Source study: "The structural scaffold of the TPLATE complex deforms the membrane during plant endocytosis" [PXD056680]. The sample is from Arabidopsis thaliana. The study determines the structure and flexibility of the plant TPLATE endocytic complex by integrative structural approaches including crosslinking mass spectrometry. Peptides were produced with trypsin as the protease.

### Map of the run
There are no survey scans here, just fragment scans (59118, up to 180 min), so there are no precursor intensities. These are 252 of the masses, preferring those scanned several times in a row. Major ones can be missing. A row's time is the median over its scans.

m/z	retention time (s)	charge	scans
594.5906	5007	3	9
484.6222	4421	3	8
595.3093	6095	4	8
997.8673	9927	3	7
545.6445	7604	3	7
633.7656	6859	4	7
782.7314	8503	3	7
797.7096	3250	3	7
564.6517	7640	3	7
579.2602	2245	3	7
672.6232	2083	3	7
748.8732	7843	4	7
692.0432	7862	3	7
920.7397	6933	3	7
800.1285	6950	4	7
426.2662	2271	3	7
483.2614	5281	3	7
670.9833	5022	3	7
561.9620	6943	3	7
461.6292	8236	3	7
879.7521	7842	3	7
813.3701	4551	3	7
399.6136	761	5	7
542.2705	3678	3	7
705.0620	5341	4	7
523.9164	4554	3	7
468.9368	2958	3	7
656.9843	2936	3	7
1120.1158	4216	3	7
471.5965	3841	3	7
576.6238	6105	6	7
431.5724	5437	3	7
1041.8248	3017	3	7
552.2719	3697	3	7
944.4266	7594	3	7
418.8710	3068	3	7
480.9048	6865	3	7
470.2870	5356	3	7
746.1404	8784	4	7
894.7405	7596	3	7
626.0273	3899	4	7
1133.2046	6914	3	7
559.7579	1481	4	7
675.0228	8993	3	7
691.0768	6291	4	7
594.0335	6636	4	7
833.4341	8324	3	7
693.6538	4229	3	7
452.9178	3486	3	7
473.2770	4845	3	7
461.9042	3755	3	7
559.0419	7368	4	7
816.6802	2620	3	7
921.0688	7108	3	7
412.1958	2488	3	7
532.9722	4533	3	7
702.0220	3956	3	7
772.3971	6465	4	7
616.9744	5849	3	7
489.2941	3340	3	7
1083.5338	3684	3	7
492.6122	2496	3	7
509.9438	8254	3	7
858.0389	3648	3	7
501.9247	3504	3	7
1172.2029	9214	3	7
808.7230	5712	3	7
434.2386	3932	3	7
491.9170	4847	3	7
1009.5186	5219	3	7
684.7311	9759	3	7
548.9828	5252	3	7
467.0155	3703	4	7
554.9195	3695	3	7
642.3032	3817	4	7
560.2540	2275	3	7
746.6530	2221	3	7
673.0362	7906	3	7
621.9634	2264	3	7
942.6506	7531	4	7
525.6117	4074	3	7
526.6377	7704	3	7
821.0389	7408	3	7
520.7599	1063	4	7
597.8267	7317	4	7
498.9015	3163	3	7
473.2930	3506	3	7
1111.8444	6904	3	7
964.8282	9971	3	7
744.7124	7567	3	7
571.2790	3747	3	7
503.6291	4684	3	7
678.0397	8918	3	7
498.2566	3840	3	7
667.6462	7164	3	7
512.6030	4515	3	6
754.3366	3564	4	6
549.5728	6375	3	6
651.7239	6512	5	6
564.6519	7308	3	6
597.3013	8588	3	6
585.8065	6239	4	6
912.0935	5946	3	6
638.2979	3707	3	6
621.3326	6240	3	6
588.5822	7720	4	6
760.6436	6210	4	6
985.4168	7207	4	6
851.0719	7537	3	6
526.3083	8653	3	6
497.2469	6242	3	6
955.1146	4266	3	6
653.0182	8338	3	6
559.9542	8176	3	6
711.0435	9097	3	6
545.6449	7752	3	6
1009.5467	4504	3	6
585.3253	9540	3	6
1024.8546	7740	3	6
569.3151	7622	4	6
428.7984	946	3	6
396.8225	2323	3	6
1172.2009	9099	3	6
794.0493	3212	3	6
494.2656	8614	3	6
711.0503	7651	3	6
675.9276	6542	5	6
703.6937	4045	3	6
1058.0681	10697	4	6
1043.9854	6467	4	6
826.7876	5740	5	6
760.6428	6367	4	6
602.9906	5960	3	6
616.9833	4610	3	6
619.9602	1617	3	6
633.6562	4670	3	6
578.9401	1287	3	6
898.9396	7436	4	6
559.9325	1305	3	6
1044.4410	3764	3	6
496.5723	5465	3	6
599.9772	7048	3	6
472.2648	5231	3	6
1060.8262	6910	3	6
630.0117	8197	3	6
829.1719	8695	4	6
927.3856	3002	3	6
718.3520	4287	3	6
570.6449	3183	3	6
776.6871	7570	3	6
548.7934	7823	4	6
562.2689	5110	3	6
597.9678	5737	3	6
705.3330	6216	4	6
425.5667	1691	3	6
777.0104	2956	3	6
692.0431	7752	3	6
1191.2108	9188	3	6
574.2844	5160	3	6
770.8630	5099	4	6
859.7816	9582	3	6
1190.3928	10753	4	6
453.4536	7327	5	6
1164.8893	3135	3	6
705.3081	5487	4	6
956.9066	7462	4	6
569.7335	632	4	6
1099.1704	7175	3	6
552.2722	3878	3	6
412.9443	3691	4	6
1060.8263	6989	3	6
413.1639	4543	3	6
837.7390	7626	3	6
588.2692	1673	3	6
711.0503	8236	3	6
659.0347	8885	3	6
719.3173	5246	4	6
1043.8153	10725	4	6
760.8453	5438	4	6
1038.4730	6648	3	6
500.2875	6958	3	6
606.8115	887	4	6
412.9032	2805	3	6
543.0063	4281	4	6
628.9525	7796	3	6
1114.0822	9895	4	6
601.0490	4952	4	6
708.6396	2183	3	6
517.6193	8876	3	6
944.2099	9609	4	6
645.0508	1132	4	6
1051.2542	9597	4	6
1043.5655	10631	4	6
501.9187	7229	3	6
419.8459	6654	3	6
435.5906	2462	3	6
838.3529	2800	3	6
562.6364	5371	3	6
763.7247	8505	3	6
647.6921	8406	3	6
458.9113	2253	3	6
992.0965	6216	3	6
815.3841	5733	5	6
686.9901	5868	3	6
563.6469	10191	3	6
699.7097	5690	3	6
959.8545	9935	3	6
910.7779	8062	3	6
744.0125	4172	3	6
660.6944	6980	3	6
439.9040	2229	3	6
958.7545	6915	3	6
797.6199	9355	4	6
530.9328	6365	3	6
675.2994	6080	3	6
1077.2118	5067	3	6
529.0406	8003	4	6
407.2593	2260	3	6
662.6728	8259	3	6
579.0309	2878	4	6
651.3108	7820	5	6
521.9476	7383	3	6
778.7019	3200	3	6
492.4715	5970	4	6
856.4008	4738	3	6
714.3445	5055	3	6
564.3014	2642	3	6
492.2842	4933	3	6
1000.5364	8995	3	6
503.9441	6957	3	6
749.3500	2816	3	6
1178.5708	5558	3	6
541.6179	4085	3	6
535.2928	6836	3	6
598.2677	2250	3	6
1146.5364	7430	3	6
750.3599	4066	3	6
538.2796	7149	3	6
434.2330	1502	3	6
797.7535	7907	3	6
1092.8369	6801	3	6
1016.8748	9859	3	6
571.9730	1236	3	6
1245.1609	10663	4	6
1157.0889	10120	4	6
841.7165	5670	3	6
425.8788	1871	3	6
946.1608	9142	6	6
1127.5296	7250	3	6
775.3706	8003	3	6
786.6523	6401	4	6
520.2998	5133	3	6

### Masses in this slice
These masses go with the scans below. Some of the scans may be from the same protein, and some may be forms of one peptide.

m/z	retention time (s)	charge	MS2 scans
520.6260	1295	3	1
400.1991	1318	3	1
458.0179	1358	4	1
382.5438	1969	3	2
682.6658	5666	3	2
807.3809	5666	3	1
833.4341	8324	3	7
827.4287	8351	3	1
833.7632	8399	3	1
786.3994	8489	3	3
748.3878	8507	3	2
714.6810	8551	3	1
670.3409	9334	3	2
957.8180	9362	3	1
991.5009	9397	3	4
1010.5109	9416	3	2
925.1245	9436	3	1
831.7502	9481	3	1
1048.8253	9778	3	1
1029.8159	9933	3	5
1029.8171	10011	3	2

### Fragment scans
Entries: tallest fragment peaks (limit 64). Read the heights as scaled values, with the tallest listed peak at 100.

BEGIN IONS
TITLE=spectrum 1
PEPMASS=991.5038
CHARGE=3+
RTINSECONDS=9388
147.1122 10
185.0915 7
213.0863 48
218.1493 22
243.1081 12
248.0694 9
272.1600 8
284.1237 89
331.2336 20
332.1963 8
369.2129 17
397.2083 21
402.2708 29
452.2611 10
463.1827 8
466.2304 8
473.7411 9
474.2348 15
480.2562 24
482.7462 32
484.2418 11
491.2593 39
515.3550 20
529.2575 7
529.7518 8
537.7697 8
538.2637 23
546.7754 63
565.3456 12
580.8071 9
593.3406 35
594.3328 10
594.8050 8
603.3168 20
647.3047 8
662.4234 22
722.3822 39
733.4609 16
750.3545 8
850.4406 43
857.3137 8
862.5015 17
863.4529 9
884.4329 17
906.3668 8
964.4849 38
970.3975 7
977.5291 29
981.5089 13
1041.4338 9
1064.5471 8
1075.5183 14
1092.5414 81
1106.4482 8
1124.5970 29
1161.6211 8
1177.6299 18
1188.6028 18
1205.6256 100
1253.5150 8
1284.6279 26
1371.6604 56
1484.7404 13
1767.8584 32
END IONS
Ions assigned:
* 147.1122 = y_1
* 185.0915 = PD-CO internal
* 213.0863 = PD internal
* 218.1493 = y_2
* 243.1081 = QN internal
* 248.0694 = SC[Carbamidomethyl] internal
* 272.1600 = b_3
* 284.1237 = PDA internal
* 331.2336 = y_3
* 332.1963 = AFL internal
* 397.2083 = LPDA internal
* 402.2708 = y_4
* 452.2611 = a_5
* 463.1827 = FDEA internal
* 473.7411 = b_9-H2O++
* 474.2348 = b_9-NH3++
* 480.2562 = b_5
* 482.7462 = b_9++
* 484.2418 = PDALS internal
* 515.3550 = y_5
* 537.7697 = b_10-H2O++
* 538.2637 = b_10-NH3++
* 546.7754 = b_10++
* 565.3456 = a_6
* 593.3406 = b_6
* 594.8050 = b_11-NH3++
* 603.3168 = b_11++
* 662.4234 = y_6
* 722.3822 = b_7
* 733.4609 = y_7
* 850.4406 = b_8
* 862.5015 = y_8
* 884.4329 = y_16++
* 964.4849 = b_9
* 977.5291 = y_9
* 1064.5471 = a_10
* 1075.5183 = b_10-NH3
* 1092.5414 = b_10
* 1124.5970 = y_10
* 1177.6299 = a_11
* 1188.6028 = b_11-NH3
* 1205.6256 = b_11
* 1284.6279 = y_11
* 1371.6604 = y_12
* 1484.7404 = y_13
* 1767.8584 = y_16
Match: TGLAHLEQNQLPDALSC[Carbamidomethyl]FDEAFLALAK (confidence 0.99)

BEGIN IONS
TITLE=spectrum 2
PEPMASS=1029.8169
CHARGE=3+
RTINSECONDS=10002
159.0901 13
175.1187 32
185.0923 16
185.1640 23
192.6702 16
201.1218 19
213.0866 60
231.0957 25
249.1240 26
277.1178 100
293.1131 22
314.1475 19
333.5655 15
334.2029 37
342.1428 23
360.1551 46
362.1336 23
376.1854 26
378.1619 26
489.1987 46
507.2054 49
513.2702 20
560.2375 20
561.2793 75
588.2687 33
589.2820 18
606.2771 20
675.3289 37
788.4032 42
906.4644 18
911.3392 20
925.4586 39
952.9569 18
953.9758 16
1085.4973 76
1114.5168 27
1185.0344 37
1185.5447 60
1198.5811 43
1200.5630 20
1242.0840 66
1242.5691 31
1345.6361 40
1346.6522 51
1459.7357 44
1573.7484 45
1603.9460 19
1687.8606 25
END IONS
Ions assigned:
* 175.1187 = y_1
* 185.0923 = PS internal
* 213.0866 = b_2-H2O
* 231.0957 = b_2
* 249.1240 = TF internal
* 277.1178 = FE internal
* 293.1131 = YE internal
* 360.1551 = b_3-H2O
* 376.1854 = FEV internal
* 378.1619 = b_3
* 489.1987 = b_4-H2O
* 507.2054 = b_4
* 561.2793 = y_5
* 588.2687 = b_5-H2O
* 606.2771 = b_5
* 675.3289 = y_6
* 788.4032 = y_7
* 925.4586 = y_8
* 952.9569 = y_16++
* 1085.4973 = y_9
* 1185.0344 = y_20++
* 1185.5447 = y_20++ isotope
* 1198.5811 = y_10
* 1345.6361 = y_11
* 1346.6522 = y_23-H2O++
* 1573.7484 = y_13
Match: ETFEVIGDYESMLDLFIC[Carbamidomethyl]HLNPSAMR (confidence 0.99)

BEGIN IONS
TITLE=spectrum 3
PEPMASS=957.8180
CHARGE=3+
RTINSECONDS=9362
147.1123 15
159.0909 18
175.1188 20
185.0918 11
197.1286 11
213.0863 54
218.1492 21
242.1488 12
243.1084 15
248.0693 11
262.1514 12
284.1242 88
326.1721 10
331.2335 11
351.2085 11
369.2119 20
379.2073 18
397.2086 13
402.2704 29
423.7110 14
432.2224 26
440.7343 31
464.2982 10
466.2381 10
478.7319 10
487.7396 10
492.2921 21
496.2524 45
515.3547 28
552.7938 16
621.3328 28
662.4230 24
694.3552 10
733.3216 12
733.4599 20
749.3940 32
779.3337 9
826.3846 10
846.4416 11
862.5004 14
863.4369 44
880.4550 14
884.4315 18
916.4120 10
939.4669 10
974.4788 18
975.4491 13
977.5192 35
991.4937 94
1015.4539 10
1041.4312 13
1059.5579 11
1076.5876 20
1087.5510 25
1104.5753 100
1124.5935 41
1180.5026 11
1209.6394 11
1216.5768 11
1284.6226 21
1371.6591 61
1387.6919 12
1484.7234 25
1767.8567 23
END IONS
Relative to scan 1, this peptide measures about 101.06 Da lighter. Recurring here: that scan's y_7, y_8, y_9, y_10, y_11, y_12, y_16 and y_16++. Moved by the same mass: scan 1's b_5 to 379.2073 (b_4 here), b_6 to 492.2921 (b_5 here), b_7 to 621.3328 (b_6 here), b_8 to 749.3940 (b_7 here), b_9 to 863.4369 (b_8 here).
Ions assigned:
* 147.1123 = y_1
* 185.0918 = PD-CO internal
* 213.0863 = PD internal
* 218.1492 = y_2
* 242.1488 = b_3
* 243.1084 = QN internal
* 248.0693 = SC[Carbamidomethyl] internal
* 284.1242 = PDA internal
* 326.1721 = LPD internal
* 331.2335 = y_3
* 379.2073 = b_4
* 397.2086 = LPDA internal
* 402.2704 = y_4
* 423.7110 = b_8-NH3++
* 432.2224 = b_8++
* 464.2982 = a_5
* 487.7396 = b_9-NH3++
* 492.2921 = b_5
* 496.2524 = b_9++
* 515.3547 = y_5
* 552.7938 = b_10++
* 621.3328 = b_6
* 662.4230 = y_6
* 694.3552 = b_13++
* 733.4599 = y_7
* 749.3940 = b_7
* 862.5004 = y_8
* 863.4369 = b_8
* 884.4315 = y_16++
* 977.5192 = y_9
* 991.4937 = b_9
* 1076.5876 = a_10
* 1087.5510 = b_10-NH3
* 1104.5753 = b_10
* 1124.5935 = y_10
* 1284.6226 = y_11
* 1371.6591 = y_12
* 1387.6919 = b_13
* 1767.8567 = y_16
Match: GLAHLEQNQLPDALSC[Carbamidomethyl]FDEAFLALAK (confidence 0.99)

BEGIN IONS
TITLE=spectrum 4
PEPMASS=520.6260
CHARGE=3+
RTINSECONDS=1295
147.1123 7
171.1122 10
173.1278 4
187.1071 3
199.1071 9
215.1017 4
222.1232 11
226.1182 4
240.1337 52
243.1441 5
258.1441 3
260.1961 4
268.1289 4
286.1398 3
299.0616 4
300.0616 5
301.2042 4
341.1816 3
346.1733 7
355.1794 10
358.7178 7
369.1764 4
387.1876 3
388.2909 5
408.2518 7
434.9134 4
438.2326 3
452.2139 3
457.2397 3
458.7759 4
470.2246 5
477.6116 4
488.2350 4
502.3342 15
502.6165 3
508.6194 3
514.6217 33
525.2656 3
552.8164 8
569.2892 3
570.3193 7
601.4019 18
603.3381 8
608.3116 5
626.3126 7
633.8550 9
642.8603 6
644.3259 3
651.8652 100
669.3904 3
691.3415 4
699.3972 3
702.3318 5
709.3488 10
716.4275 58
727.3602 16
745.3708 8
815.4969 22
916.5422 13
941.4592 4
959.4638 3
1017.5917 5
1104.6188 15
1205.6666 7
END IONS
Ions assigned:
* 147.1123 = y_1
* 171.1122 = PT-CO internal
* 187.1071 = VD-CO internal
* 199.1071 = PT internal
* 215.1017 = VD internal
* 240.1337 = b_2-H2O
* 243.1441 = NK internal
* 258.1441 = b_2
* 260.1961 = y_2
* 268.1289 = PTS-H2O internal
* 286.1398 = PTS internal
* 301.2042 = y_5++
* 358.7178 = y_6++
* 387.1876 = PTST internal
* 388.2909 = y_3
* 408.2518 = y_7++
* 434.9134 = y_12+++
* 438.2326 = b_4-H2O
* 457.2397 = DVNK internal
* 458.7759 = y_8++
* 477.6116 = y_13+++
* 488.2350 = PTSTT internal
* 502.3342 = y_4
* 514.6217 = precursor-H2O+++
* 525.2656 = b_5-H2O
* 552.8164 = y_10++
* 601.4019 = y_5
* 603.3381 = y_11++
* 626.3126 = b_6-H2O
* 642.8603 = y_12-H2O++
* 644.3259 = b_6
* 651.8652 = y_12++
* 699.3972 = y_6-NH3
* 716.4275 = y_6
* 727.3602 = b_7-H2O
* 745.3708 = b_7
* 815.4969 = y_7
* 916.5422 = y_8
* 941.4592 = b_9-H2O
* 959.4638 = b_9
* 1017.5917 = y_9
* 1104.6188 = y_10
* 1205.6666 = y_11
Match: EKPTSTTVDVNKLK (confidence 0.99)

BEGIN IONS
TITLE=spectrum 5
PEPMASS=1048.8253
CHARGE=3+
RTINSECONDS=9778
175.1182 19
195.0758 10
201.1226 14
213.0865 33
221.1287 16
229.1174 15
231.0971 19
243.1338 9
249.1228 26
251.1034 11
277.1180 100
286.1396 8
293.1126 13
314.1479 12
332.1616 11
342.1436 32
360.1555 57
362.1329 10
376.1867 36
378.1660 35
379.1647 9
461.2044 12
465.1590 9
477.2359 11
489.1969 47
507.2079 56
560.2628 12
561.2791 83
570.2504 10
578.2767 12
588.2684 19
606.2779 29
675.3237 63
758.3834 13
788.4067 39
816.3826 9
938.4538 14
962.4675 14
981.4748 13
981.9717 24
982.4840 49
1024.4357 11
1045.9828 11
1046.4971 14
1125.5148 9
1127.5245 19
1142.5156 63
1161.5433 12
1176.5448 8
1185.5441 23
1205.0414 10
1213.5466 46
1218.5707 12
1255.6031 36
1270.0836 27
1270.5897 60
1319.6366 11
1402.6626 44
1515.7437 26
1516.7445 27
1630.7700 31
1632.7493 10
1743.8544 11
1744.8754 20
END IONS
Relative to scan 2, the neutral mass is about 57.03 Da heavier. Shared peaks include scan 2's b_2, b_3, b_4, b_5, y_1, y_5, y_6 and y_7. Shifted by that mass: scan 2's y_8 to 982.4840, y_9 to 1142.5156, y_10 to 1255.6031, y_11 to 1402.6626, y_13 to 1630.7700.
Ions assigned:
* 175.1182 = y_1
* 201.1226 = EV-CO internal
* 213.0865 = b_2-H2O
* 221.1287 = TF-CO internal
* 229.1174 = EV internal
* 231.0971 = b_2
* 249.1228 = TF internal
* 277.1180 = FE internal
* 286.1396 = IGD internal
* 293.1126 = YE internal
* 332.1616 = SML internal
* 360.1555 = b_3-H2O
* 376.1867 = FEV internal
* 378.1660 = b_3
* 461.2044 = ESML internal
* 465.1590 = GDYE internal
* 477.2359 = TFEV internal
* 489.1969 = b_4-H2O
* 507.2079 = b_4
* 561.2791 = y_5
* 578.2767 = a_5
* 588.2684 = b_5-H2O
* 606.2779 = b_5
* 675.3237 = y_6
* 758.3834 = y_12++
* 788.4067 = y_7
* 981.4748 = y_16++
* 981.9717 = y_16++ isotope
* 982.4840 = y_8
* 1045.9828 = y_17++
* 1127.5245 = y_18++
* 1142.5156 = y_9
* 1205.0414 = y_20-NH3++
* 1213.5466 = y_20++
* 1255.6031 = y_10
* 1270.0836 = y_21++
* 1270.5897 = y_21++ isotope
* 1319.6366 = y_22++
* 1402.6626 = y_11
* 1515.7437 = y_12
* 1516.7445 = y_12 isotope
* 1630.7700 = y_13
* 1743.8544 = y_14
Match: ETFEVIGDYESMLDLFIC[Carbamidomethyl]H[Carbamidomethyl]LNPSAMR (confidence 0.90)

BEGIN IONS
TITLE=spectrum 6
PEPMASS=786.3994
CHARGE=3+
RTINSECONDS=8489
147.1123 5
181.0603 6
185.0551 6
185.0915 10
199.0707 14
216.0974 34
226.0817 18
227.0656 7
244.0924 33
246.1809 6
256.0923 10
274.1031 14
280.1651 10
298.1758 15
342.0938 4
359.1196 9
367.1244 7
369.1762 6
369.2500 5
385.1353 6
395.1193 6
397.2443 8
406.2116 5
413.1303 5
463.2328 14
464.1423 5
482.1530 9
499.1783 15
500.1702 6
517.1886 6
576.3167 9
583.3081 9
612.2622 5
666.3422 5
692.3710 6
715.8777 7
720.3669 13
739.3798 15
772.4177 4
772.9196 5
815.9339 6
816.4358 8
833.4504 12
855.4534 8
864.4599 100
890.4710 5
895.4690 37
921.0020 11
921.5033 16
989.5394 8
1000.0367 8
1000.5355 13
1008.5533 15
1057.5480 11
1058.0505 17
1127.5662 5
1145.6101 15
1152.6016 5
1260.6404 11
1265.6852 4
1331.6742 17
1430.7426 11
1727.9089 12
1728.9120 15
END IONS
Ions assigned:
* 147.1123 = y_1
* 185.0915 = PS internal
* 216.0974 = a_2
* 226.0817 = b_2-H2O
* 227.0656 = b_2-NH3
* 244.0924 = b_2
* 246.1809 = y_2
* 256.0923 = DGT-H2O internal
* 274.1031 = DGT internal
* 280.1651 = IPS-H2O internal
* 298.1758 = IPS internal
* 342.0938 = b_3-NH3
* 359.1196 = b_3
* 397.2443 = PSIV internal
* 406.2116 = y_3
* 463.2328 = y_4
* 499.1783 = b_5-H2O
* 517.1886 = b_5
* 576.3167 = y_5
* 583.3081 = PSIVAD internal
* 612.2622 = b_6-H2O
* 666.3422 = y_12++
* 715.8777 = y_13++
* 739.3798 = y_6
* 772.4177 = y_14++
* 772.9196 = y_14++ isotope
* 815.9339 = y_15++
* 816.4358 = y_15++ isotope
* 855.4534 = y_16-H2O++
* 864.4599 = y_16++
* 895.4690 = y_8
* 921.0020 = y_17++
* 921.5033 = y_17++ isotope
* 1000.0367 = y_19++
* 1000.5355 = y_19++ isotope
* 1008.5533 = y_9
* 1057.5480 = y_20++
* 1058.0505 = y_20++ isotope
* 1145.6101 = y_10
* 1260.6404 = y_11
* 1331.6742 = y_12
* 1430.7426 = y_13
* 1727.9089 = y_16
* 1728.9120 = y_16 isotope
Match: NEDGTIPSIVADHIGVYLGC[Carbamidomethyl]VK (confidence 0.99)

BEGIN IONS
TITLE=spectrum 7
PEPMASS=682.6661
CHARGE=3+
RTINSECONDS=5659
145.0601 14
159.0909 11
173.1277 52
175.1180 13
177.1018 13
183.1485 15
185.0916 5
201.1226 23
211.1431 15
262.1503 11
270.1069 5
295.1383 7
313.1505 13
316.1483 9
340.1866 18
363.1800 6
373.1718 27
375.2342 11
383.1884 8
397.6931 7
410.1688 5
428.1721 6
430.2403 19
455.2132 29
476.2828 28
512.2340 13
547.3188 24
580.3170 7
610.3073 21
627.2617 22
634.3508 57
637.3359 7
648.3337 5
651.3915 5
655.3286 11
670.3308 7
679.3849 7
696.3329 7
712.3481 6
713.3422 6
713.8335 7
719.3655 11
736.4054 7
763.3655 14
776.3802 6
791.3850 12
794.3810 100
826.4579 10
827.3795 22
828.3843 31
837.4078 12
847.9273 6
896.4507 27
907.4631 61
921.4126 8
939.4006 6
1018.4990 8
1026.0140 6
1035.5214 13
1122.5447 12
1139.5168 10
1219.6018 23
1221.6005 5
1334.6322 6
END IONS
Ions assigned:
* 173.1277 = a_2
* 175.1180 = y_1
* 183.1485 = PL-CO internal
* 185.0916 = PS internal
* 201.1226 = b_2
* 211.1431 = PL internal
* 262.1503 = y_2
* 270.1069 = D[Carbamidomethyl]P internal
* 295.1383 = PSQ-H2O internal
* 313.1505 = PSQ internal
* 340.1866 = PLE internal
* 373.1718 = b_3
* 375.2342 = y_3
* 383.1884 = ID[Carbamidomethyl]P internal
* 397.6931 = y_7++
* 455.2132 = PLED internal
* 476.2828 = y_4
* 512.2340 = D[Carbamidomethyl]PLE internal
* 547.3188 = y_5
* 610.3073 = y_11++
* 634.3508 = y_6
* 712.3481 = b_6
* 794.3810 = y_7
* 827.3795 = b_7
* 837.4078 = y_15++
* 907.4631 = y_8
* 1018.4990 = y_9-NH3
* 1035.5214 = y_9
* 1122.5447 = y_10
* 1139.5168 = b_10
* 1219.6018 = y_11
* 1334.6322 = y_12
Match: SID[Carbamidomethyl]PLEDPSQLC[Carbamidomethyl]SATLSR (confidence 0.50); else [Carbamidomethyl]-SIDPLEDPSQLC[Carbamidomethyl]SATLSR (confidence 0.20); else SIDPLE[Carbamidomethyl]DPSQLC[Carbamidomethyl]SATLSR (confidence 0.05)

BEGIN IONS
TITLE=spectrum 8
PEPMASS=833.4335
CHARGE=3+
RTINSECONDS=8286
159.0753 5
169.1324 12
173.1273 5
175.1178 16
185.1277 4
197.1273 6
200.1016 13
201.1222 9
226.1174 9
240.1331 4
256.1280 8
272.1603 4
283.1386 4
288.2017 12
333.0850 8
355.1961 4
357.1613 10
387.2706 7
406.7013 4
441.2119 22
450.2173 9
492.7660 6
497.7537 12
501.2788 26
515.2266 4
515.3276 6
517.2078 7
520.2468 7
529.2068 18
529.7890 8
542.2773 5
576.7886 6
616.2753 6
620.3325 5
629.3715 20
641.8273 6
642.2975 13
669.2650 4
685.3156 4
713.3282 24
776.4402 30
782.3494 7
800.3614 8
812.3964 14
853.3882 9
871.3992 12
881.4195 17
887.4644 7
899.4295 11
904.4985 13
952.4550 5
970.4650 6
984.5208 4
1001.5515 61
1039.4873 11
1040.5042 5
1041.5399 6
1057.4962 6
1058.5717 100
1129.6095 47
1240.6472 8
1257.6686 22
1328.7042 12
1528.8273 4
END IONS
Ions assigned:
* 159.0753 = b_2
* 169.1324 = PV-CO internal
* 173.1273 = SL-CO internal
* 175.1178 = y_1
* 185.1277 = LA internal
* 197.1273 = PV internal
* 200.1016 = AQ internal
* 201.1222 = SL internal
* 226.1174 = PQ internal
* 256.1280 = b_3
* 272.1603 = SLA internal
* 283.1386 = GPQ internal
* 288.2017 = y_2
* 333.0850 = C[Carbamidomethyl]GD internal
* 355.1961 = b_4
* 357.1613 = PVC[Carbamidomethyl] internal
* 387.2706 = y_3
* 492.7660 = y_8-NH3++
* 501.2788 = y_8++
* 515.2266 = b_5
* 515.3276 = y_4
* 529.2068 = PVC[Carbamidomethyl]GD internal
* 529.7890 = y_9++
* 629.3715 = y_5
* 669.2650 = b_7-H2O
* 776.4402 = y_6
* 782.3494 = b_8-H2O
* 800.3614 = b_8
* 853.3882 = b_9-H2O
* 871.3992 = b_9
* 887.4644 = y_7-NH3
* 904.4985 = y_7
* 952.4550 = b_10-H2O
* 970.4650 = b_10
* 984.5208 = y_8-NH3
* 1001.5515 = y_8
* 1039.4873 = b_11-H2O
* 1041.5399 = y_9-NH3
* 1057.4962 = b_11
* 1058.5717 = y_9
* 1129.6095 = y_10
* 1240.6472 = y_11-NH3
* 1257.6686 = y_11
* 1328.7042 = y_12
* 1528.8273 = y_14
Match: SAPVC[Carbamidomethyl]GDLAVSLAQAGPQFNQVLR (confidence 0.99)

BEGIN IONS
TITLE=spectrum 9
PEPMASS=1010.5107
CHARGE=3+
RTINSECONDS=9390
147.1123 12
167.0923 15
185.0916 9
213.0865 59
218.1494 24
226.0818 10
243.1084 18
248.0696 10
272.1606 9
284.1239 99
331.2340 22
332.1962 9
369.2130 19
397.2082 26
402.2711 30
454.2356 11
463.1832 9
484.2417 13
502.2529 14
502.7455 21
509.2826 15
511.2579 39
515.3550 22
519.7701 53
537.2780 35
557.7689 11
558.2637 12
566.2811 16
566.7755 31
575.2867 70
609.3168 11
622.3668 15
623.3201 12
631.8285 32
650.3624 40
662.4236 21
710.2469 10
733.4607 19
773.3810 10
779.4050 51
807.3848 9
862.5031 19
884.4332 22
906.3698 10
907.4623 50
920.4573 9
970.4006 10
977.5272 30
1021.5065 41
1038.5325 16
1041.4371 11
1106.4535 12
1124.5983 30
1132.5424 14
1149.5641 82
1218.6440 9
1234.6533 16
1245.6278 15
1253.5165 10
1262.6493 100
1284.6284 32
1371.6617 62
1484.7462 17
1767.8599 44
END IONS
Compared with scan 1, the neutral mass is about 57.02 Da heavier. The peaks in common include that scan's y_8, y_9, y_10, y_11, y_12, y_13, y_16 and y_16++. Shifted by that mass: scan 1's b_5 to 537.2780, b_6 to 650.3624, b_7 to 779.4050, b_8 to 907.4623, b_9 to 1021.5065.
Ions assigned:
* 147.1123 = y_1
* 185.0916 = PD-CO internal
* 213.0865 = PD internal
* 218.1494 = y_2
* 243.1084 = QN internal
* 248.0696 = SC[Carbamidomethyl] internal
* 272.1606 = b_3
* 284.1239 = PDA internal
* 331.2340 = y_3
* 332.1962 = AFL internal
* 397.2082 = LPDA internal
* 402.2711 = y_4
* 454.2356 = b_8++
* 463.1832 = FDEA internal
* 484.2417 = PDALS internal
* 502.2529 = b_9-H2O++
* 502.7455 = b_9-NH3++
* 509.2826 = a_5
* 511.2579 = b_9++
* 515.3550 = y_5
* 537.2780 = b_5
* 566.2811 = b_10-H2O++
* 566.7755 = b_10-NH3++
* 575.2867 = b_10++
* 622.3668 = a_6
* 623.3201 = b_11-NH3++
* 631.8285 = b_11++
* 650.3624 = b_6
* 662.4236 = y_6
* 733.4607 = y_7
* 773.3810 = b_14++
* 779.4050 = b_7
* 862.5031 = y_8
* 884.4332 = y_16++
* 907.4623 = b_8
* 977.5272 = y_9
* 1021.5065 = b_9
* 1124.5983 = y_10
* 1132.5424 = b_10-NH3
* 1149.5641 = b_10
* 1234.6533 = a_11
* 1245.6278 = b_11-NH3
* 1262.6493 = b_11
* 1284.6284 = y_11
* 1371.6617 = y_12
* 1484.7462 = y_13
* 1767.8599 = y_16
Match: TGLAH[Carbamidomethyl]LEQNQLPDALSC[Carbamidomethyl]FDEAFLALAK (confidence 0.70)

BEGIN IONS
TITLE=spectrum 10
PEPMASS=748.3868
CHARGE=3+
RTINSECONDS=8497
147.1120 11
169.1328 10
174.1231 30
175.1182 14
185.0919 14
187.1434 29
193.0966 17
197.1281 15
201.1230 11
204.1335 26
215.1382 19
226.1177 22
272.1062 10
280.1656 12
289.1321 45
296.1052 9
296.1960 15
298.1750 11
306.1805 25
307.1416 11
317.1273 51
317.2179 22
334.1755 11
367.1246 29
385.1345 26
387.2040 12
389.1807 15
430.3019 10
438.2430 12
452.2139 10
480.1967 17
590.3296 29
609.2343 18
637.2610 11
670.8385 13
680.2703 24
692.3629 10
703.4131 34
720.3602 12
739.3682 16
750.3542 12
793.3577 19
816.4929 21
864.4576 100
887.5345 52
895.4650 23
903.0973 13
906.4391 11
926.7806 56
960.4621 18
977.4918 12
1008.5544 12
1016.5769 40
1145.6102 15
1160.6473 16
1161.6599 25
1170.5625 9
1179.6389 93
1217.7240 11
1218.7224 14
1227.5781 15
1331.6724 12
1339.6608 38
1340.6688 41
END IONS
Relative to scan 6, the neutral mass is about 114.04 Da lighter. Recurring here: that scan's y_1, y_8, y_9, y_10, y_12 and y_16++.
Ions assigned:
* 147.1120 = y_1
* 385.1345 = b_4-H2O
* 389.1807 = y_3-NH3
* 864.4576 = y_16++
* 895.4650 = y_8
* 1008.5544 = y_9
* 1145.6102 = y_10
* 1331.6724 = y_12
Match: EDGTIPSIVADHIGVYLGC[Carbamidomethyl]VK (confidence 0.90)

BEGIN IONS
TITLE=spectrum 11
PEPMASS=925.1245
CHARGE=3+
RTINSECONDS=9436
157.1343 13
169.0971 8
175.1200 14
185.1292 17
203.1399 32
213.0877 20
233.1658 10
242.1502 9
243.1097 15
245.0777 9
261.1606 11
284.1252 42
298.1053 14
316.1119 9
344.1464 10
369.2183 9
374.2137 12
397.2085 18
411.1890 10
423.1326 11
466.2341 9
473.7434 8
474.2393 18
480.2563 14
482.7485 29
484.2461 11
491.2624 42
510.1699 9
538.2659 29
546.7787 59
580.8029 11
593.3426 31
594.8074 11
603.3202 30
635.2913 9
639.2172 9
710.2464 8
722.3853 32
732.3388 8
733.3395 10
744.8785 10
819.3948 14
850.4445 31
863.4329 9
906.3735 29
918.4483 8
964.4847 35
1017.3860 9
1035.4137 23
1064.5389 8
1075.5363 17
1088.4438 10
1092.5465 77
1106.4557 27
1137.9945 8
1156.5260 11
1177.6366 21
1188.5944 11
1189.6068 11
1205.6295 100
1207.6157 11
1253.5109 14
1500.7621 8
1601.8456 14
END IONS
Compared with scan 1, this peptide measures about 199.14 Da lighter. Shared peaks include scan 1's b_7, b_8, b_9, b_9++, b_10, b_10++, b_11 and b_11++. Moved by the same mass: that scan's y_4 to 203.1399 (y_2 here).
Ions assigned:
* 185.1292 = y_2-H2O
* 203.1399 = y_2
* 213.0877 = PD internal
* 233.1658 = FL-CO internal
* 242.1502 = QL internal
* 243.1097 = QN internal
* 245.0777 = DE internal
* 261.1606 = FL internal
* 284.1252 = PDA internal
* 397.2085 = LPDA internal
* 423.1326 = C[Carbamidomethyl]FD internal
* 473.7434 = b_9-H2O++
* 474.2393 = b_9-NH3++
* 480.2563 = b_5
* 482.7485 = b_9++
* 510.1699 = SC[Carbamidomethyl]FD internal
* 538.2659 = b_10-NH3++
* 546.7787 = b_10++
* 593.3426 = b_6
* 594.8074 = b_11-NH3++
* 603.3202 = b_11++
* 722.3853 = b_7
* 744.8785 = b_14++
* 850.4445 = b_8
* 964.4847 = b_9
* 1092.5465 = b_10
* 1177.6366 = a_11
* 1188.5944 = b_11-NH3
* 1189.6068 = b_11-NH3 isotope
* 1205.6295 = b_11
* 1601.8456 = b_15
Match: TGLAHLEQNQLPDALSC[Carbamidomethyl]FDEAFLAL (confidence 0.90)

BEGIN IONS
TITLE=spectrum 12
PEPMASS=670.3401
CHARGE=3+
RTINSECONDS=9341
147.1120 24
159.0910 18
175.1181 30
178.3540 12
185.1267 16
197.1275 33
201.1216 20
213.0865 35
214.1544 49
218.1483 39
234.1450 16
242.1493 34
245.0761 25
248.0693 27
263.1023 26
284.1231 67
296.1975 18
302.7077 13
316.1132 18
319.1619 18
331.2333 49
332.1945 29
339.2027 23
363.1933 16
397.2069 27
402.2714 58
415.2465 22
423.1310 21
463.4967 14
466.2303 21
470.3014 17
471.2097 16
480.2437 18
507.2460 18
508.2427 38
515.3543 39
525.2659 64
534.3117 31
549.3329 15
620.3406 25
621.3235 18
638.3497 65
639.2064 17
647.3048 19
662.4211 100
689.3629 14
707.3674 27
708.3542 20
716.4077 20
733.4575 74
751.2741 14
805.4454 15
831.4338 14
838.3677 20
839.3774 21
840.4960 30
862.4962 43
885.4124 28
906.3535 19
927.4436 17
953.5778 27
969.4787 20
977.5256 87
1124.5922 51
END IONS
Against scan 3, this peptide measures about 862.43 Da lighter. Shared peaks include that scan's y_3, y_4, y_5, y_6, y_7, y_8, y_9 and y_10. Moved by the same mass: scan 3's b_10 to 242.1493 (b_2 here), b_13 to 525.2659 (b_5 here).
Ions assigned:
* 147.1120 = y_1
* 185.1267 = AL internal
* 201.1216 = y_2-NH3
* 213.0865 = PD internal
* 214.1544 = a_2
* 218.1483 = y_2
* 242.1493 = b_2
* 245.0761 = DE internal
* 248.0693 = SC[Carbamidomethyl] internal
* 263.1023 = FD internal
* 284.1231 = PDA internal
* 316.1132 = DEA internal
* 331.2333 = y_3
* 332.1945 = AFL internal
* 339.2027 = b_3
* 397.2069 = LPDA internal
* 402.2714 = y_4
* 423.1310 = C[Carbamidomethyl]FD internal
* 508.2427 = b_5-NH3
* 515.3543 = y_5
* 525.2659 = b_5
* 620.3406 = b_6-H2O
* 621.3235 = b_6-NH3
* 638.3497 = b_6
* 662.4211 = y_6
* 707.3674 = b_7-H2O
* 708.3542 = b_7-NH3
* 733.4575 = y_7
* 862.4962 = y_8
* 885.4124 = b_8
* 977.5256 = y_9
* 1124.5922 = y_10
Match: QLPDALSC[Carbamidomethyl]FDEAFLALAK (confidence 0.99)

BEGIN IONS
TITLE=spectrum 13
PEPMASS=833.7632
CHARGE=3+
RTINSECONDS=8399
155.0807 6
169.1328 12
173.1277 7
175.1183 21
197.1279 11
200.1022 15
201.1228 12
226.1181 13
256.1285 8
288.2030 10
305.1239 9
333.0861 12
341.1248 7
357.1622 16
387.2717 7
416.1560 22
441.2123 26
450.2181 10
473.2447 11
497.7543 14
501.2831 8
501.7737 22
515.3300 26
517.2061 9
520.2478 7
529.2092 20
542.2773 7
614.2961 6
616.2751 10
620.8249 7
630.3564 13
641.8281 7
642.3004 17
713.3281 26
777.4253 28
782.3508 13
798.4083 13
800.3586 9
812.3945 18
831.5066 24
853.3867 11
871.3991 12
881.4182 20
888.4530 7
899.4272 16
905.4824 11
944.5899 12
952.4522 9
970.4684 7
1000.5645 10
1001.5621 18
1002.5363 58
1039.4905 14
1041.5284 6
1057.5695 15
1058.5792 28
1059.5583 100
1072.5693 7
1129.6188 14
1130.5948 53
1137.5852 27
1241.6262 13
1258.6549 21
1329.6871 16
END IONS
Relative to scan 8, this peptide measures about 0.99 Da heavier. The peaks in common include scan 8's b_3, b_8, b_9, b_10, y_1, y_2, y_3 and y_4. Moved by the same mass, divided by the ion's charge: scan 8's y_5 to 630.3564, y_6 to 777.4253, y_7 to 905.4824, y_8 to 1002.5363, y_8++ to 501.7737.
Ions assigned:
* 155.0807 = GP internal
* 169.1328 = PV-CO internal
* 173.1277 = SL-CO internal
* 175.1183 = y_1
* 197.1279 = PV internal
* 200.1022 = AQ internal
* 201.1228 = SL internal
* 226.1181 = PQ internal
* 256.1285 = b_3
* 288.2030 = y_2
* 333.0861 = C[Carbamidomethyl]GD internal
* 357.1622 = PVC[Carbamidomethyl] internal
* 387.2717 = y_3
* 501.7737 = y_8++
* 515.3300 = y_4
* 529.2092 = PVC[Carbamidomethyl]GD internal
* 616.2751 = PQFN[Deamidated]Q internal
* 630.3564 = y_5
* 777.4253 = y_6
* 782.3508 = b_8-H2O
* 800.3586 = b_8
* 853.3867 = b_9-H2O
* 871.3991 = b_9
* 888.4530 = y_7-NH3
* 905.4824 = y_7
* 952.4522 = b_10-H2O
* 970.4684 = b_10
* 1002.5363 = y_8
* 1039.4905 = b_11-H2O
* 1059.5583 = y_9
* 1130.5948 = y_10
* 1241.6262 = b_13
* 1258.6549 = y_11
* 1329.6871 = y_12
Match: SAPVC[Carbamidomethyl]GDLAVSLAQAGPQFN[Deamidated]QVLR (confidence 0.98)

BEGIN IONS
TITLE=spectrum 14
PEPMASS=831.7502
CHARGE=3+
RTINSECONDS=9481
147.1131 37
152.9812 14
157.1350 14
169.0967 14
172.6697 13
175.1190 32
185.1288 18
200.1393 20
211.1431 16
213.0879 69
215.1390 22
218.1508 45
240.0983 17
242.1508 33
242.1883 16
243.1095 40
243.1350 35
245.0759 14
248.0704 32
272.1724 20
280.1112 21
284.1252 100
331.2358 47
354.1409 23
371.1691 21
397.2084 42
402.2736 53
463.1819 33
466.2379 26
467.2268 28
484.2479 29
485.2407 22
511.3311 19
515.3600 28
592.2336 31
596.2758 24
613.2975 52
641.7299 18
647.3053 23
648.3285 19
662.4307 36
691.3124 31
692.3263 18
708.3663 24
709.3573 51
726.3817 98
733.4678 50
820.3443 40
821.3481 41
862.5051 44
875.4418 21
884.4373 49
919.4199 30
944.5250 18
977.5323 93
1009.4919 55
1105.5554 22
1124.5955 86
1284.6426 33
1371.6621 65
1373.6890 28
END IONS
Against scan 3, the neutral mass is about 378.20 Da lighter. Shared peaks include that scan's y_6, y_7, y_8, y_9, y_10, y_11, y_12 and y_16++. Moved by the same mass: that scan's b_6 to 243.1350 (b_2 here), b_8 to 485.2407 (b_4 here), b_9 to 613.2975 (b_5 here), b_10 to 726.3817 (b_6 here), b_13 to 1009.4919 (b_9 here).
Ions assigned:
* 147.1131 = y_1
* 157.1350 = AL-CO internal
* 185.1288 = AL internal
* 200.1393 = y_2-H2O
* 211.1431 = LP internal
* 213.0879 = PD internal
* 215.1390 = a_2
* 218.1508 = y_2
* 242.1508 = QL internal
* 243.1095 = QN internal
* 243.1350 = b_2
* 245.0759 = DE internal
* 248.0704 = SC[Carbamidomethyl] internal
* 284.1252 = PDA internal
* 331.2358 = y_3
* 371.1691 = QNQ internal
* 397.2084 = LPDA internal
* 402.2736 = y_4
* 463.1819 = FDEA internal
* 467.2268 = b_4-H2O
* 485.2407 = b_4
* 515.3600 = y_5
* 596.2758 = b_5-NH3
* 613.2975 = b_5
* 662.4307 = y_6
* 708.3663 = b_6-H2O
* 709.3573 = b_6-NH3
* 726.3817 = b_6
* 733.4678 = y_7
* 862.5051 = y_8
* 875.4418 = y_16-H2O++
* 884.4373 = y_16++
* 977.5323 = y_9
* 1009.4919 = b_9
* 1105.5554 = b_10-NH3
* 1124.5955 = y_10
* 1284.6426 = y_11
* 1371.6621 = y_12
Match: LEQNQLPDALSC[Carbamidomethyl]FDEAFLALAK (confidence 0.99)

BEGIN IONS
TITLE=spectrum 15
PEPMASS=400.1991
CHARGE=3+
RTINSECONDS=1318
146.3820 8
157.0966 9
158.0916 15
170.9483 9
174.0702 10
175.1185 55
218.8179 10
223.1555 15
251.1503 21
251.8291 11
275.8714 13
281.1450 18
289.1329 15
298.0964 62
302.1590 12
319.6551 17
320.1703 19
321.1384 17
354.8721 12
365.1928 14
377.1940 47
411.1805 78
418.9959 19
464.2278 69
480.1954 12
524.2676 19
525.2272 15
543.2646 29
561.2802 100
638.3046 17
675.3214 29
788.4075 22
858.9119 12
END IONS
Against scan 2, the neutral mass is about 1888.85 Da lighter. The peaks in common include that scan's y_1, y_5, y_6 and y_7.
Ions assigned:
* 158.0916 = y_1-NH3
* 175.1185 = y_1
* 223.1555 = HL-CO internal
* 251.1503 = HL internal
* 281.1450 = y_5++
* 289.1329 = y_2-NH3
* 298.0964 = C[Carbamidomethyl]H internal
* 319.6551 = b_5++
* 365.1928 = HLN internal
* 377.1940 = y_3
* 411.1805 = b_3
* 464.2278 = y_4
* 524.2676 = b_4
* 543.2646 = y_5-H2O
* 561.2802 = y_5
* 638.3046 = b_5
* 675.3214 = y_6
* 788.4075 = y_7
Match: IC[Carbamidomethyl]HLNPSAMR (confidence 0.99)

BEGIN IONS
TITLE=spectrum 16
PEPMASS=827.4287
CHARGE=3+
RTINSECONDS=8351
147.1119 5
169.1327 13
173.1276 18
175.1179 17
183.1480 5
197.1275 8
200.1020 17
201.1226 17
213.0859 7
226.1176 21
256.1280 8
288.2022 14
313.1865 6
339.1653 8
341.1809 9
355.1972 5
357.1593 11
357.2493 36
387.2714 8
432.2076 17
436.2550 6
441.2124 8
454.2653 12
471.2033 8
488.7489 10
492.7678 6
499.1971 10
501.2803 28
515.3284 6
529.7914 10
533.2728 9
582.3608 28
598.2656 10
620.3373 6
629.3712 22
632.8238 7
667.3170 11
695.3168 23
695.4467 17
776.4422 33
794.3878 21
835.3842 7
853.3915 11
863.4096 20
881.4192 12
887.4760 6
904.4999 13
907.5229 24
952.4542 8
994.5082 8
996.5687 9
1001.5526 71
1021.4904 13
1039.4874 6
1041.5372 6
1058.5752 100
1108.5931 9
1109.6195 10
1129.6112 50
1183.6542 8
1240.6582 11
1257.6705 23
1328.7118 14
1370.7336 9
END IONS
Relative to scan 8, the neutral mass is about 18.01 Da lighter. Recurring here: that scan's y_7, y_8, y_8++, y_9, y_9++, y_10, y_11 and y_12. Shifted by that mass: scan 8's b_9 to 853.3915, b_10 to 952.4542, b_11 to 1039.4874.
Ions assigned:
* 169.1327 = PV-CO internal
* 173.1276 = SL-CO internal
* 175.1179 = y_1
* 197.1275 = PV internal
* 200.1020 = AQ internal
* 201.1226 = SL internal
* 226.1176 = PQ internal
* 256.1280 = b_3
* 288.2022 = y_2
* 313.1865 = LAQ internal
* 339.1653 = GD[Dehydrated]LA internal
* 355.1972 = b_4
* 357.1593 = PVC[Carbamidomethyl] internal
* 387.2714 = y_3
* 492.7678 = y_8-NH3++
* 501.2803 = y_8++
* 515.3284 = y_4
* 529.7914 = y_9++
* 629.3712 = y_5
* 776.4422 = y_6
* 835.3842 = b_9-H2O
* 853.3915 = b_9
* 887.4760 = y_7-NH3
* 904.4999 = y_7
* 952.4542 = b_10
* 1001.5526 = y_8
* 1039.4874 = b_11
* 1058.5752 = y_9
* 1129.6112 = y_10
* 1257.6705 = y_11
* 1328.7118 = y_12
Match: SAPVC[Carbamidomethyl]GD[Dehydrated]LAVSLAQAGPQFNQVLR (confidence 0.80)

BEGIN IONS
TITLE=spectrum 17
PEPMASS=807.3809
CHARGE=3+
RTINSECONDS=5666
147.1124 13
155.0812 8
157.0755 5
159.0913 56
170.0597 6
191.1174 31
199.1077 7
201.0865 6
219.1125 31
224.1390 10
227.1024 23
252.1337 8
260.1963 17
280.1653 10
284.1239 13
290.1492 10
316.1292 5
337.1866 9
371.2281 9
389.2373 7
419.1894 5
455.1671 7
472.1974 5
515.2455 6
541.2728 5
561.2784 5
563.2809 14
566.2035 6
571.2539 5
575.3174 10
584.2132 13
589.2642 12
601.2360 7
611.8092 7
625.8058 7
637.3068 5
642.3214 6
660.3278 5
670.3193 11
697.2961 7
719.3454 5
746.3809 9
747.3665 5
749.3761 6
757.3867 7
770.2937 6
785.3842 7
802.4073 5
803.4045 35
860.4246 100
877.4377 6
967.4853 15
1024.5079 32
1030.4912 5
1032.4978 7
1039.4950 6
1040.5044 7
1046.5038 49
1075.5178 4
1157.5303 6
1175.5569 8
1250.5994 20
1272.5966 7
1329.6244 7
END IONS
Ions assigned:
* 147.1124 = y_1
* 155.0812 = GP internal
* 159.0913 = W immonium
* 191.1174 = FA-CO internal
* 199.1077 = PE-CO internal
* 201.0865 = AE internal
* 219.1125 = FA internal
* 227.1024 = PE internal
* 260.1963 = y_2
* 284.1239 = GPE internal
* 290.1492 = FAA internal
* 316.1292 = b_3-NH3
* 371.2281 = y_3-H2O
* 389.2373 = y_3
* 419.1894 = FAAE internal
* 515.2455 = y_9-NH3++
* 575.3174 = y_4
* 746.3809 = y_6
* 803.4045 = y_7
* 860.4246 = y_8
* 1046.5038 = y_9
* 1157.5303 = y_10-H2O
* 1272.5966 = y_11
* 1329.6244 = y_12
Match: NFAAESM[Oxidation]VPKGPEWGGGNWEIK (confidence 0.98)

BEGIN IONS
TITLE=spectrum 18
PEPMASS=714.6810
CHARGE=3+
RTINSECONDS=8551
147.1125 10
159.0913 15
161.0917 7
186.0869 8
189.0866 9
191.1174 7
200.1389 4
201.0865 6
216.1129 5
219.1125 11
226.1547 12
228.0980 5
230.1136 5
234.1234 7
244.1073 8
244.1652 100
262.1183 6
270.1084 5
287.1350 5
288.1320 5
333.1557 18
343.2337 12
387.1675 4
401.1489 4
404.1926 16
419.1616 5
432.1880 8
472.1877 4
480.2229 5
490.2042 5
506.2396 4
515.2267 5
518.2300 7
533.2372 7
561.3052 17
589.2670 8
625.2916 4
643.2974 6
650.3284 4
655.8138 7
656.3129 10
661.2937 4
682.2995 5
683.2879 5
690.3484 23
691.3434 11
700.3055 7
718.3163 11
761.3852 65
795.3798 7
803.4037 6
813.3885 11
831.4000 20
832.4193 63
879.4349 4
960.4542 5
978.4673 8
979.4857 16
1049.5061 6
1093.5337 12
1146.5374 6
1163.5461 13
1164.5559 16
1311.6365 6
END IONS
Ions assigned:
* 147.1125 = y_1
* 159.0913 = W immonium
* 161.0917 = a_2
* 186.0869 = QG internal
* 189.0866 = b_2
* 191.1174 = FA-CO internal
* 201.0865 = AE internal
* 216.1129 = GW-CO internal
* 219.1125 = FA internal
* 226.1547 = y_2-H2O
* 228.0980 = b_3-H2O
* 230.1136 = TQ internal
* 234.1234 = NF-CO internal
* 244.1073 = GW internal
* 244.1652 = y_2
* 262.1183 = NF internal
* 287.1350 = TQG internal
* 288.1320 = WT internal
* 333.1557 = FAN internal
* 343.2337 = y_3
* 404.1926 = a_4
* 419.1616 = AESM internal
* 432.1880 = b_4
* 480.2229 = FANF internal
* 515.2267 = b_5-H2O
* 533.2372 = b_5
* 561.3052 = y_5
* 661.2937 = b_6
* 690.3484 = y_6
* 700.3055 = b_7-H2O
* 718.3163 = b_7
* 761.3852 = y_7
* 803.4037 = a_8
* 813.3885 = b_8-H2O
* 831.4000 = b_8
* 832.4193 = y_8
* 960.4542 = b_9-H2O
* 978.4673 = b_9
* 979.4857 = y_9
* 1049.5061 = b_10
* 1093.5337 = y_10
* 1163.5461 = b_11
* 1164.5559 = b_11 isotope
* 1311.6365 = y_12
Match: STGWTQGIFANFAAESMVPK (confidence 0.99)

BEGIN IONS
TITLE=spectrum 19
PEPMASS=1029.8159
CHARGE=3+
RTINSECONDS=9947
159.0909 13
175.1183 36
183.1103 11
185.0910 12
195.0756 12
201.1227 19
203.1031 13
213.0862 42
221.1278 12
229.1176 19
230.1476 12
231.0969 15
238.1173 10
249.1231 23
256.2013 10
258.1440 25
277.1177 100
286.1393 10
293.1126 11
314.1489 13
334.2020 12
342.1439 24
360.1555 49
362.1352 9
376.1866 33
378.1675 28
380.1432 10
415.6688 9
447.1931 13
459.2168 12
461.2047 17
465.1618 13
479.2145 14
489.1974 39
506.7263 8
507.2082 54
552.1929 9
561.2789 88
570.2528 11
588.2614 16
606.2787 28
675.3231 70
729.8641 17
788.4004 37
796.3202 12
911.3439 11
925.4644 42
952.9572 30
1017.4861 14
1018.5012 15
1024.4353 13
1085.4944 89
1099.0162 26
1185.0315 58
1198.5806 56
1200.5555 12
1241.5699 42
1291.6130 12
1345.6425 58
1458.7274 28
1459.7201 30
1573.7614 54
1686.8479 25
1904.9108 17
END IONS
The same precursor as scan 2. Shared peaks include that scan's y_7, y_8, y_9, y_10, y_11, y_13, y_16++ and y_20++.
Ions assigned:
* 175.1183 = y_1
* 185.0910 = PS internal
* 201.1227 = EV-CO internal
* 203.1031 = a_2
* 213.0862 = b_2-H2O
* 221.1278 = TF-CO internal
* 229.1176 = EV internal
* 231.0969 = b_2
* 249.1231 = TF internal
* 277.1177 = FE internal
* 286.1393 = IGD internal
* 293.1126 = YE internal
* 360.1555 = b_3-H2O
* 362.1352 = YES-H2O internal
* 376.1866 = FEV internal
* 378.1675 = b_3
* 380.1432 = YES internal
* 447.1931 = y_4-NH3
* 461.2047 = ESML internal
* 465.1618 = GDYE internal
* 479.2145 = a_4
* 489.1974 = b_4-H2O
* 507.2082 = b_4
* 561.2789 = y_5
* 588.2614 = b_5-H2O
* 606.2787 = b_5
* 675.3231 = y_6
* 729.8641 = y_12++
* 788.4004 = y_7
* 925.4644 = y_8
* 952.9572 = y_16++
* 1017.4861 = y_17++
* 1085.4944 = y_9
* 1099.0162 = y_18++
* 1185.0315 = y_20++
* 1198.5806 = y_10
* 1241.5699 = y_21++
* 1345.6425 = y_11
* 1458.7274 = y_12
* 1459.7201 = y_12 isotope
* 1573.7614 = y_13
* 1686.8479 = y_14
* 1904.9108 = y_16
Match: ETFEVIGDYESMLDLFIC[Carbamidomethyl]HLNPSAMR (confidence 0.99)

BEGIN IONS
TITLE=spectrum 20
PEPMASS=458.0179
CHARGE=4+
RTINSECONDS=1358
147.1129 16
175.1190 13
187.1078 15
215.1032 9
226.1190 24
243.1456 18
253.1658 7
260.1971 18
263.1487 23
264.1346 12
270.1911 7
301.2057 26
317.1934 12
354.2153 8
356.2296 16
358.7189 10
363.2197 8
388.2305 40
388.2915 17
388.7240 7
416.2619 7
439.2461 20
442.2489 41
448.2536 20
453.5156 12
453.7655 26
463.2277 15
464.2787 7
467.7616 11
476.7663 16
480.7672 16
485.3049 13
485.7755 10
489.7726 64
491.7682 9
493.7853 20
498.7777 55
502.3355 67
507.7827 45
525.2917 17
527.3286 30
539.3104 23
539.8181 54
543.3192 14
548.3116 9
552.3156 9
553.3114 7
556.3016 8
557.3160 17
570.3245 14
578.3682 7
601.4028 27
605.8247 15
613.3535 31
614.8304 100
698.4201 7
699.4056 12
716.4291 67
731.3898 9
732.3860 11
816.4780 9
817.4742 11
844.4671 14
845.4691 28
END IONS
Compared with scan 4, the neutral mass is about 269.19 Da heavier. Recurring here: scan 4's y_1, y_2, y_3, y_4, y_5, y_5++, y_6 and y_6++. Moved by the same mass: scan 4's b_2 to 527.3286 (b_4 here).
Ions assigned:
* 147.1129 = y_1
* 187.1078 = VD-CO internal
* 215.1032 = VD internal
* 243.1456 = NK internal
* 253.1658 = b_2-NH3
* 260.1971 = y_2
* 270.1911 = b_2
* 301.2057 = y_5++
* 354.2153 = b_6-H2O++
* 356.2296 = NKL internal
* 358.7189 = y_6++
* 363.2197 = b_6++
* 388.2915 = y_3
* 448.2536 = b_8-H2O++
* 453.5156 = precursor-H2O++++
* 453.7655 = precursor-NH3++++
* 485.3049 = y_4-NH3
* 498.7777 = b_9-H2O++
* 502.3355 = y_4
* 507.7827 = b_9++
* 527.3286 = b_4
* 548.3116 = b_10-H2O++
* 557.3160 = b_10++
* 601.4028 = y_5
* 605.8247 = b_11-H2O++
* 614.8304 = b_11++
* 698.4201 = y_6-H2O
* 699.4056 = y_6-NH3
* 716.4291 = y_6
Match: IREKPTSTTVDVNKLK (confidence 0.99)

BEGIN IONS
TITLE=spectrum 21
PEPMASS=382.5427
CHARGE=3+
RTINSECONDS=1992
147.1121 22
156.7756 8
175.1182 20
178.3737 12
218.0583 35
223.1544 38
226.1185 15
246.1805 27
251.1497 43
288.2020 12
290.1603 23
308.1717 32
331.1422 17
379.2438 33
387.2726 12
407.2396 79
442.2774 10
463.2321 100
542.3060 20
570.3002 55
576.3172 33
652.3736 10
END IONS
Against scan 6, this peptide measures about 1211.57 Da lighter. Shared peaks include that scan's y_1, y_2, y_4 and y_5.
Ions assigned:
* 147.1121 = y_1
* 218.0583 = GC[Carbamidomethyl] internal
* 223.1544 = a_2
* 246.1805 = y_2
* 251.1497 = b_2
* 290.1603 = b_3-H2O
* 308.1717 = b_3
* 331.1422 = LGC[Carbamidomethyl] internal
* 379.2438 = a_4
* 407.2396 = b_4
* 463.2321 = y_4
* 542.3060 = a_5
* 570.3002 = b_5
* 576.3172 = y_5
Match: HIGVYLGC[Carbamidomethyl]VK (confidence 0.99)

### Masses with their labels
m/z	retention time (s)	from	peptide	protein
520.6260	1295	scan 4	EKPTSTTVDVNKLK	Transducin/WD40 repeat-like superfamily protein (A0A654FHP1)
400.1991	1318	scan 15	IC[Carbamidomethyl]HLNPSAMR	Transducin/WD40 repeat-like superfamily protein (A0A654FHP1)
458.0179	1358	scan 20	IREKPTSTTVDVNKLK	Transducin/WD40 repeat-like superfamily protein (A0A654FHP1)
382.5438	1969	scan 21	HIGVYLGC[Carbamidomethyl]VK	Transducin/WD40 repeat-like superfamily protein (A0A654FHP1)
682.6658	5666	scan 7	SID[Carbamidomethyl]PLEDPSQLC[Carbamidomethyl]SATLSR (only a guess)	Transducin/WD40 repeat-like superfamily protein (A0A654FHP1), if the peptide is right
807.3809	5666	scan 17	NFAAESM[Oxidation]VPKGPEWGGGNWEIK	Transducin/WD40 repeat-like superfamily protein (A0A654FHP1)
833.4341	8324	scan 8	SAPVC[Carbamidomethyl]GDLAVSLAQAGPQFNQVLR	Transducin/WD40 repeat-like superfamily protein (A0A654FHP1)
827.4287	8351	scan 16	SAPVC[Carbamidomethyl]GD[Dehydrated]LAVSLAQAGPQFNQVLR (uncertain)	Transducin/WD40 repeat-like superfamily protein (A0A654FHP1), if the peptide is right
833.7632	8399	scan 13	SAPVC[Carbamidomethyl]GDLAVSLAQAGPQFN[Deamidated]QVLR	Transducin/WD40 repeat-like superfamily protein (A0A654FHP1)
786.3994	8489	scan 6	NEDGTIPSIVADHIGVYLGC[Carbamidomethyl]VK	Transducin/WD40 repeat-like superfamily protein (A0A654FHP1)
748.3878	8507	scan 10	EDGTIPSIVADHIGVYLGC[Carbamidomethyl]VK	Transducin/WD40 repeat-like superfamily protein (A0A654FHP1)
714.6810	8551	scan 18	STGWTQGIFANFAAESMVPK	Transducin/WD40 repeat-like superfamily protein (A0A654FHP1)
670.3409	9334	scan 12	QLPDALSC[Carbamidomethyl]FDEAFLALAK	Transducin/WD40 repeat-like superfamily protein (A0A654FHP1)
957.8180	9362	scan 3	GLAHLEQNQLPDALSC[Carbamidomethyl]FDEAFLALAK	Transducin/WD40 repeat-like superfamily protein (A0A654FHP1)
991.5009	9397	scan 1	TGLAHLEQNQLPDALSC[Carbamidomethyl]FDEAFLALAK	Transducin/WD40 repeat-like superfamily protein (A0A654FHP1)
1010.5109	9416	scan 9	TGLAH[Carbamidomethyl]LEQNQLPDALSC[Carbamidomethyl]FDEAFLALAK (uncertain)	Transducin/WD40 repeat-like superfamily protein (A0A654FHP1), if the peptide is right
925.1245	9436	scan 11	TGLAHLEQNQLPDALSC[Carbamidomethyl]FDEAFLAL	Transducin/WD40 repeat-like superfamily protein (A0A654FHP1)
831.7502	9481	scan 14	LEQNQLPDALSC[Carbamidomethyl]FDEAFLALAK	Transducin/WD40 repeat-like superfamily protein (A0A654FHP1)
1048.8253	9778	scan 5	ETFEVIGDYESMLDLFIC[Carbamidomethyl]H[Carbamidomethyl]LNPSAMR	Transducin/WD40 repeat-like superfamily protein (A0A654FHP1)
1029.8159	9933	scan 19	ETFEVIGDYESMLDLFIC[Carbamidomethyl]HLNPSAMR	Transducin/WD40 repeat-like superfamily protein (A0A654FHP1)
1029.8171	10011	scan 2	ETFEVIGDYESMLDLFIC[Carbamidomethyl]HLNPSAMR	Transducin/WD40 repeat-like superfamily protein (A0A654FHP1)

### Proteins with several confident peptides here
- Scans 1, 2, 3, 4, 5, 6, 8, 10, 11, 12, 13, 14, 15, 17, 18, 19, 20 and 21: 15 peptides of Transducin/WD40 repeat-like superfamily protein (AN1_LOCUS15418, A0A654FHP1). These scans cover residues 826-849, 907-932, 959-990, 1013-1034, 1127-1142 and 1374-1400 of its 1584 residues. Scans 7, 9 and 16 may belong here too.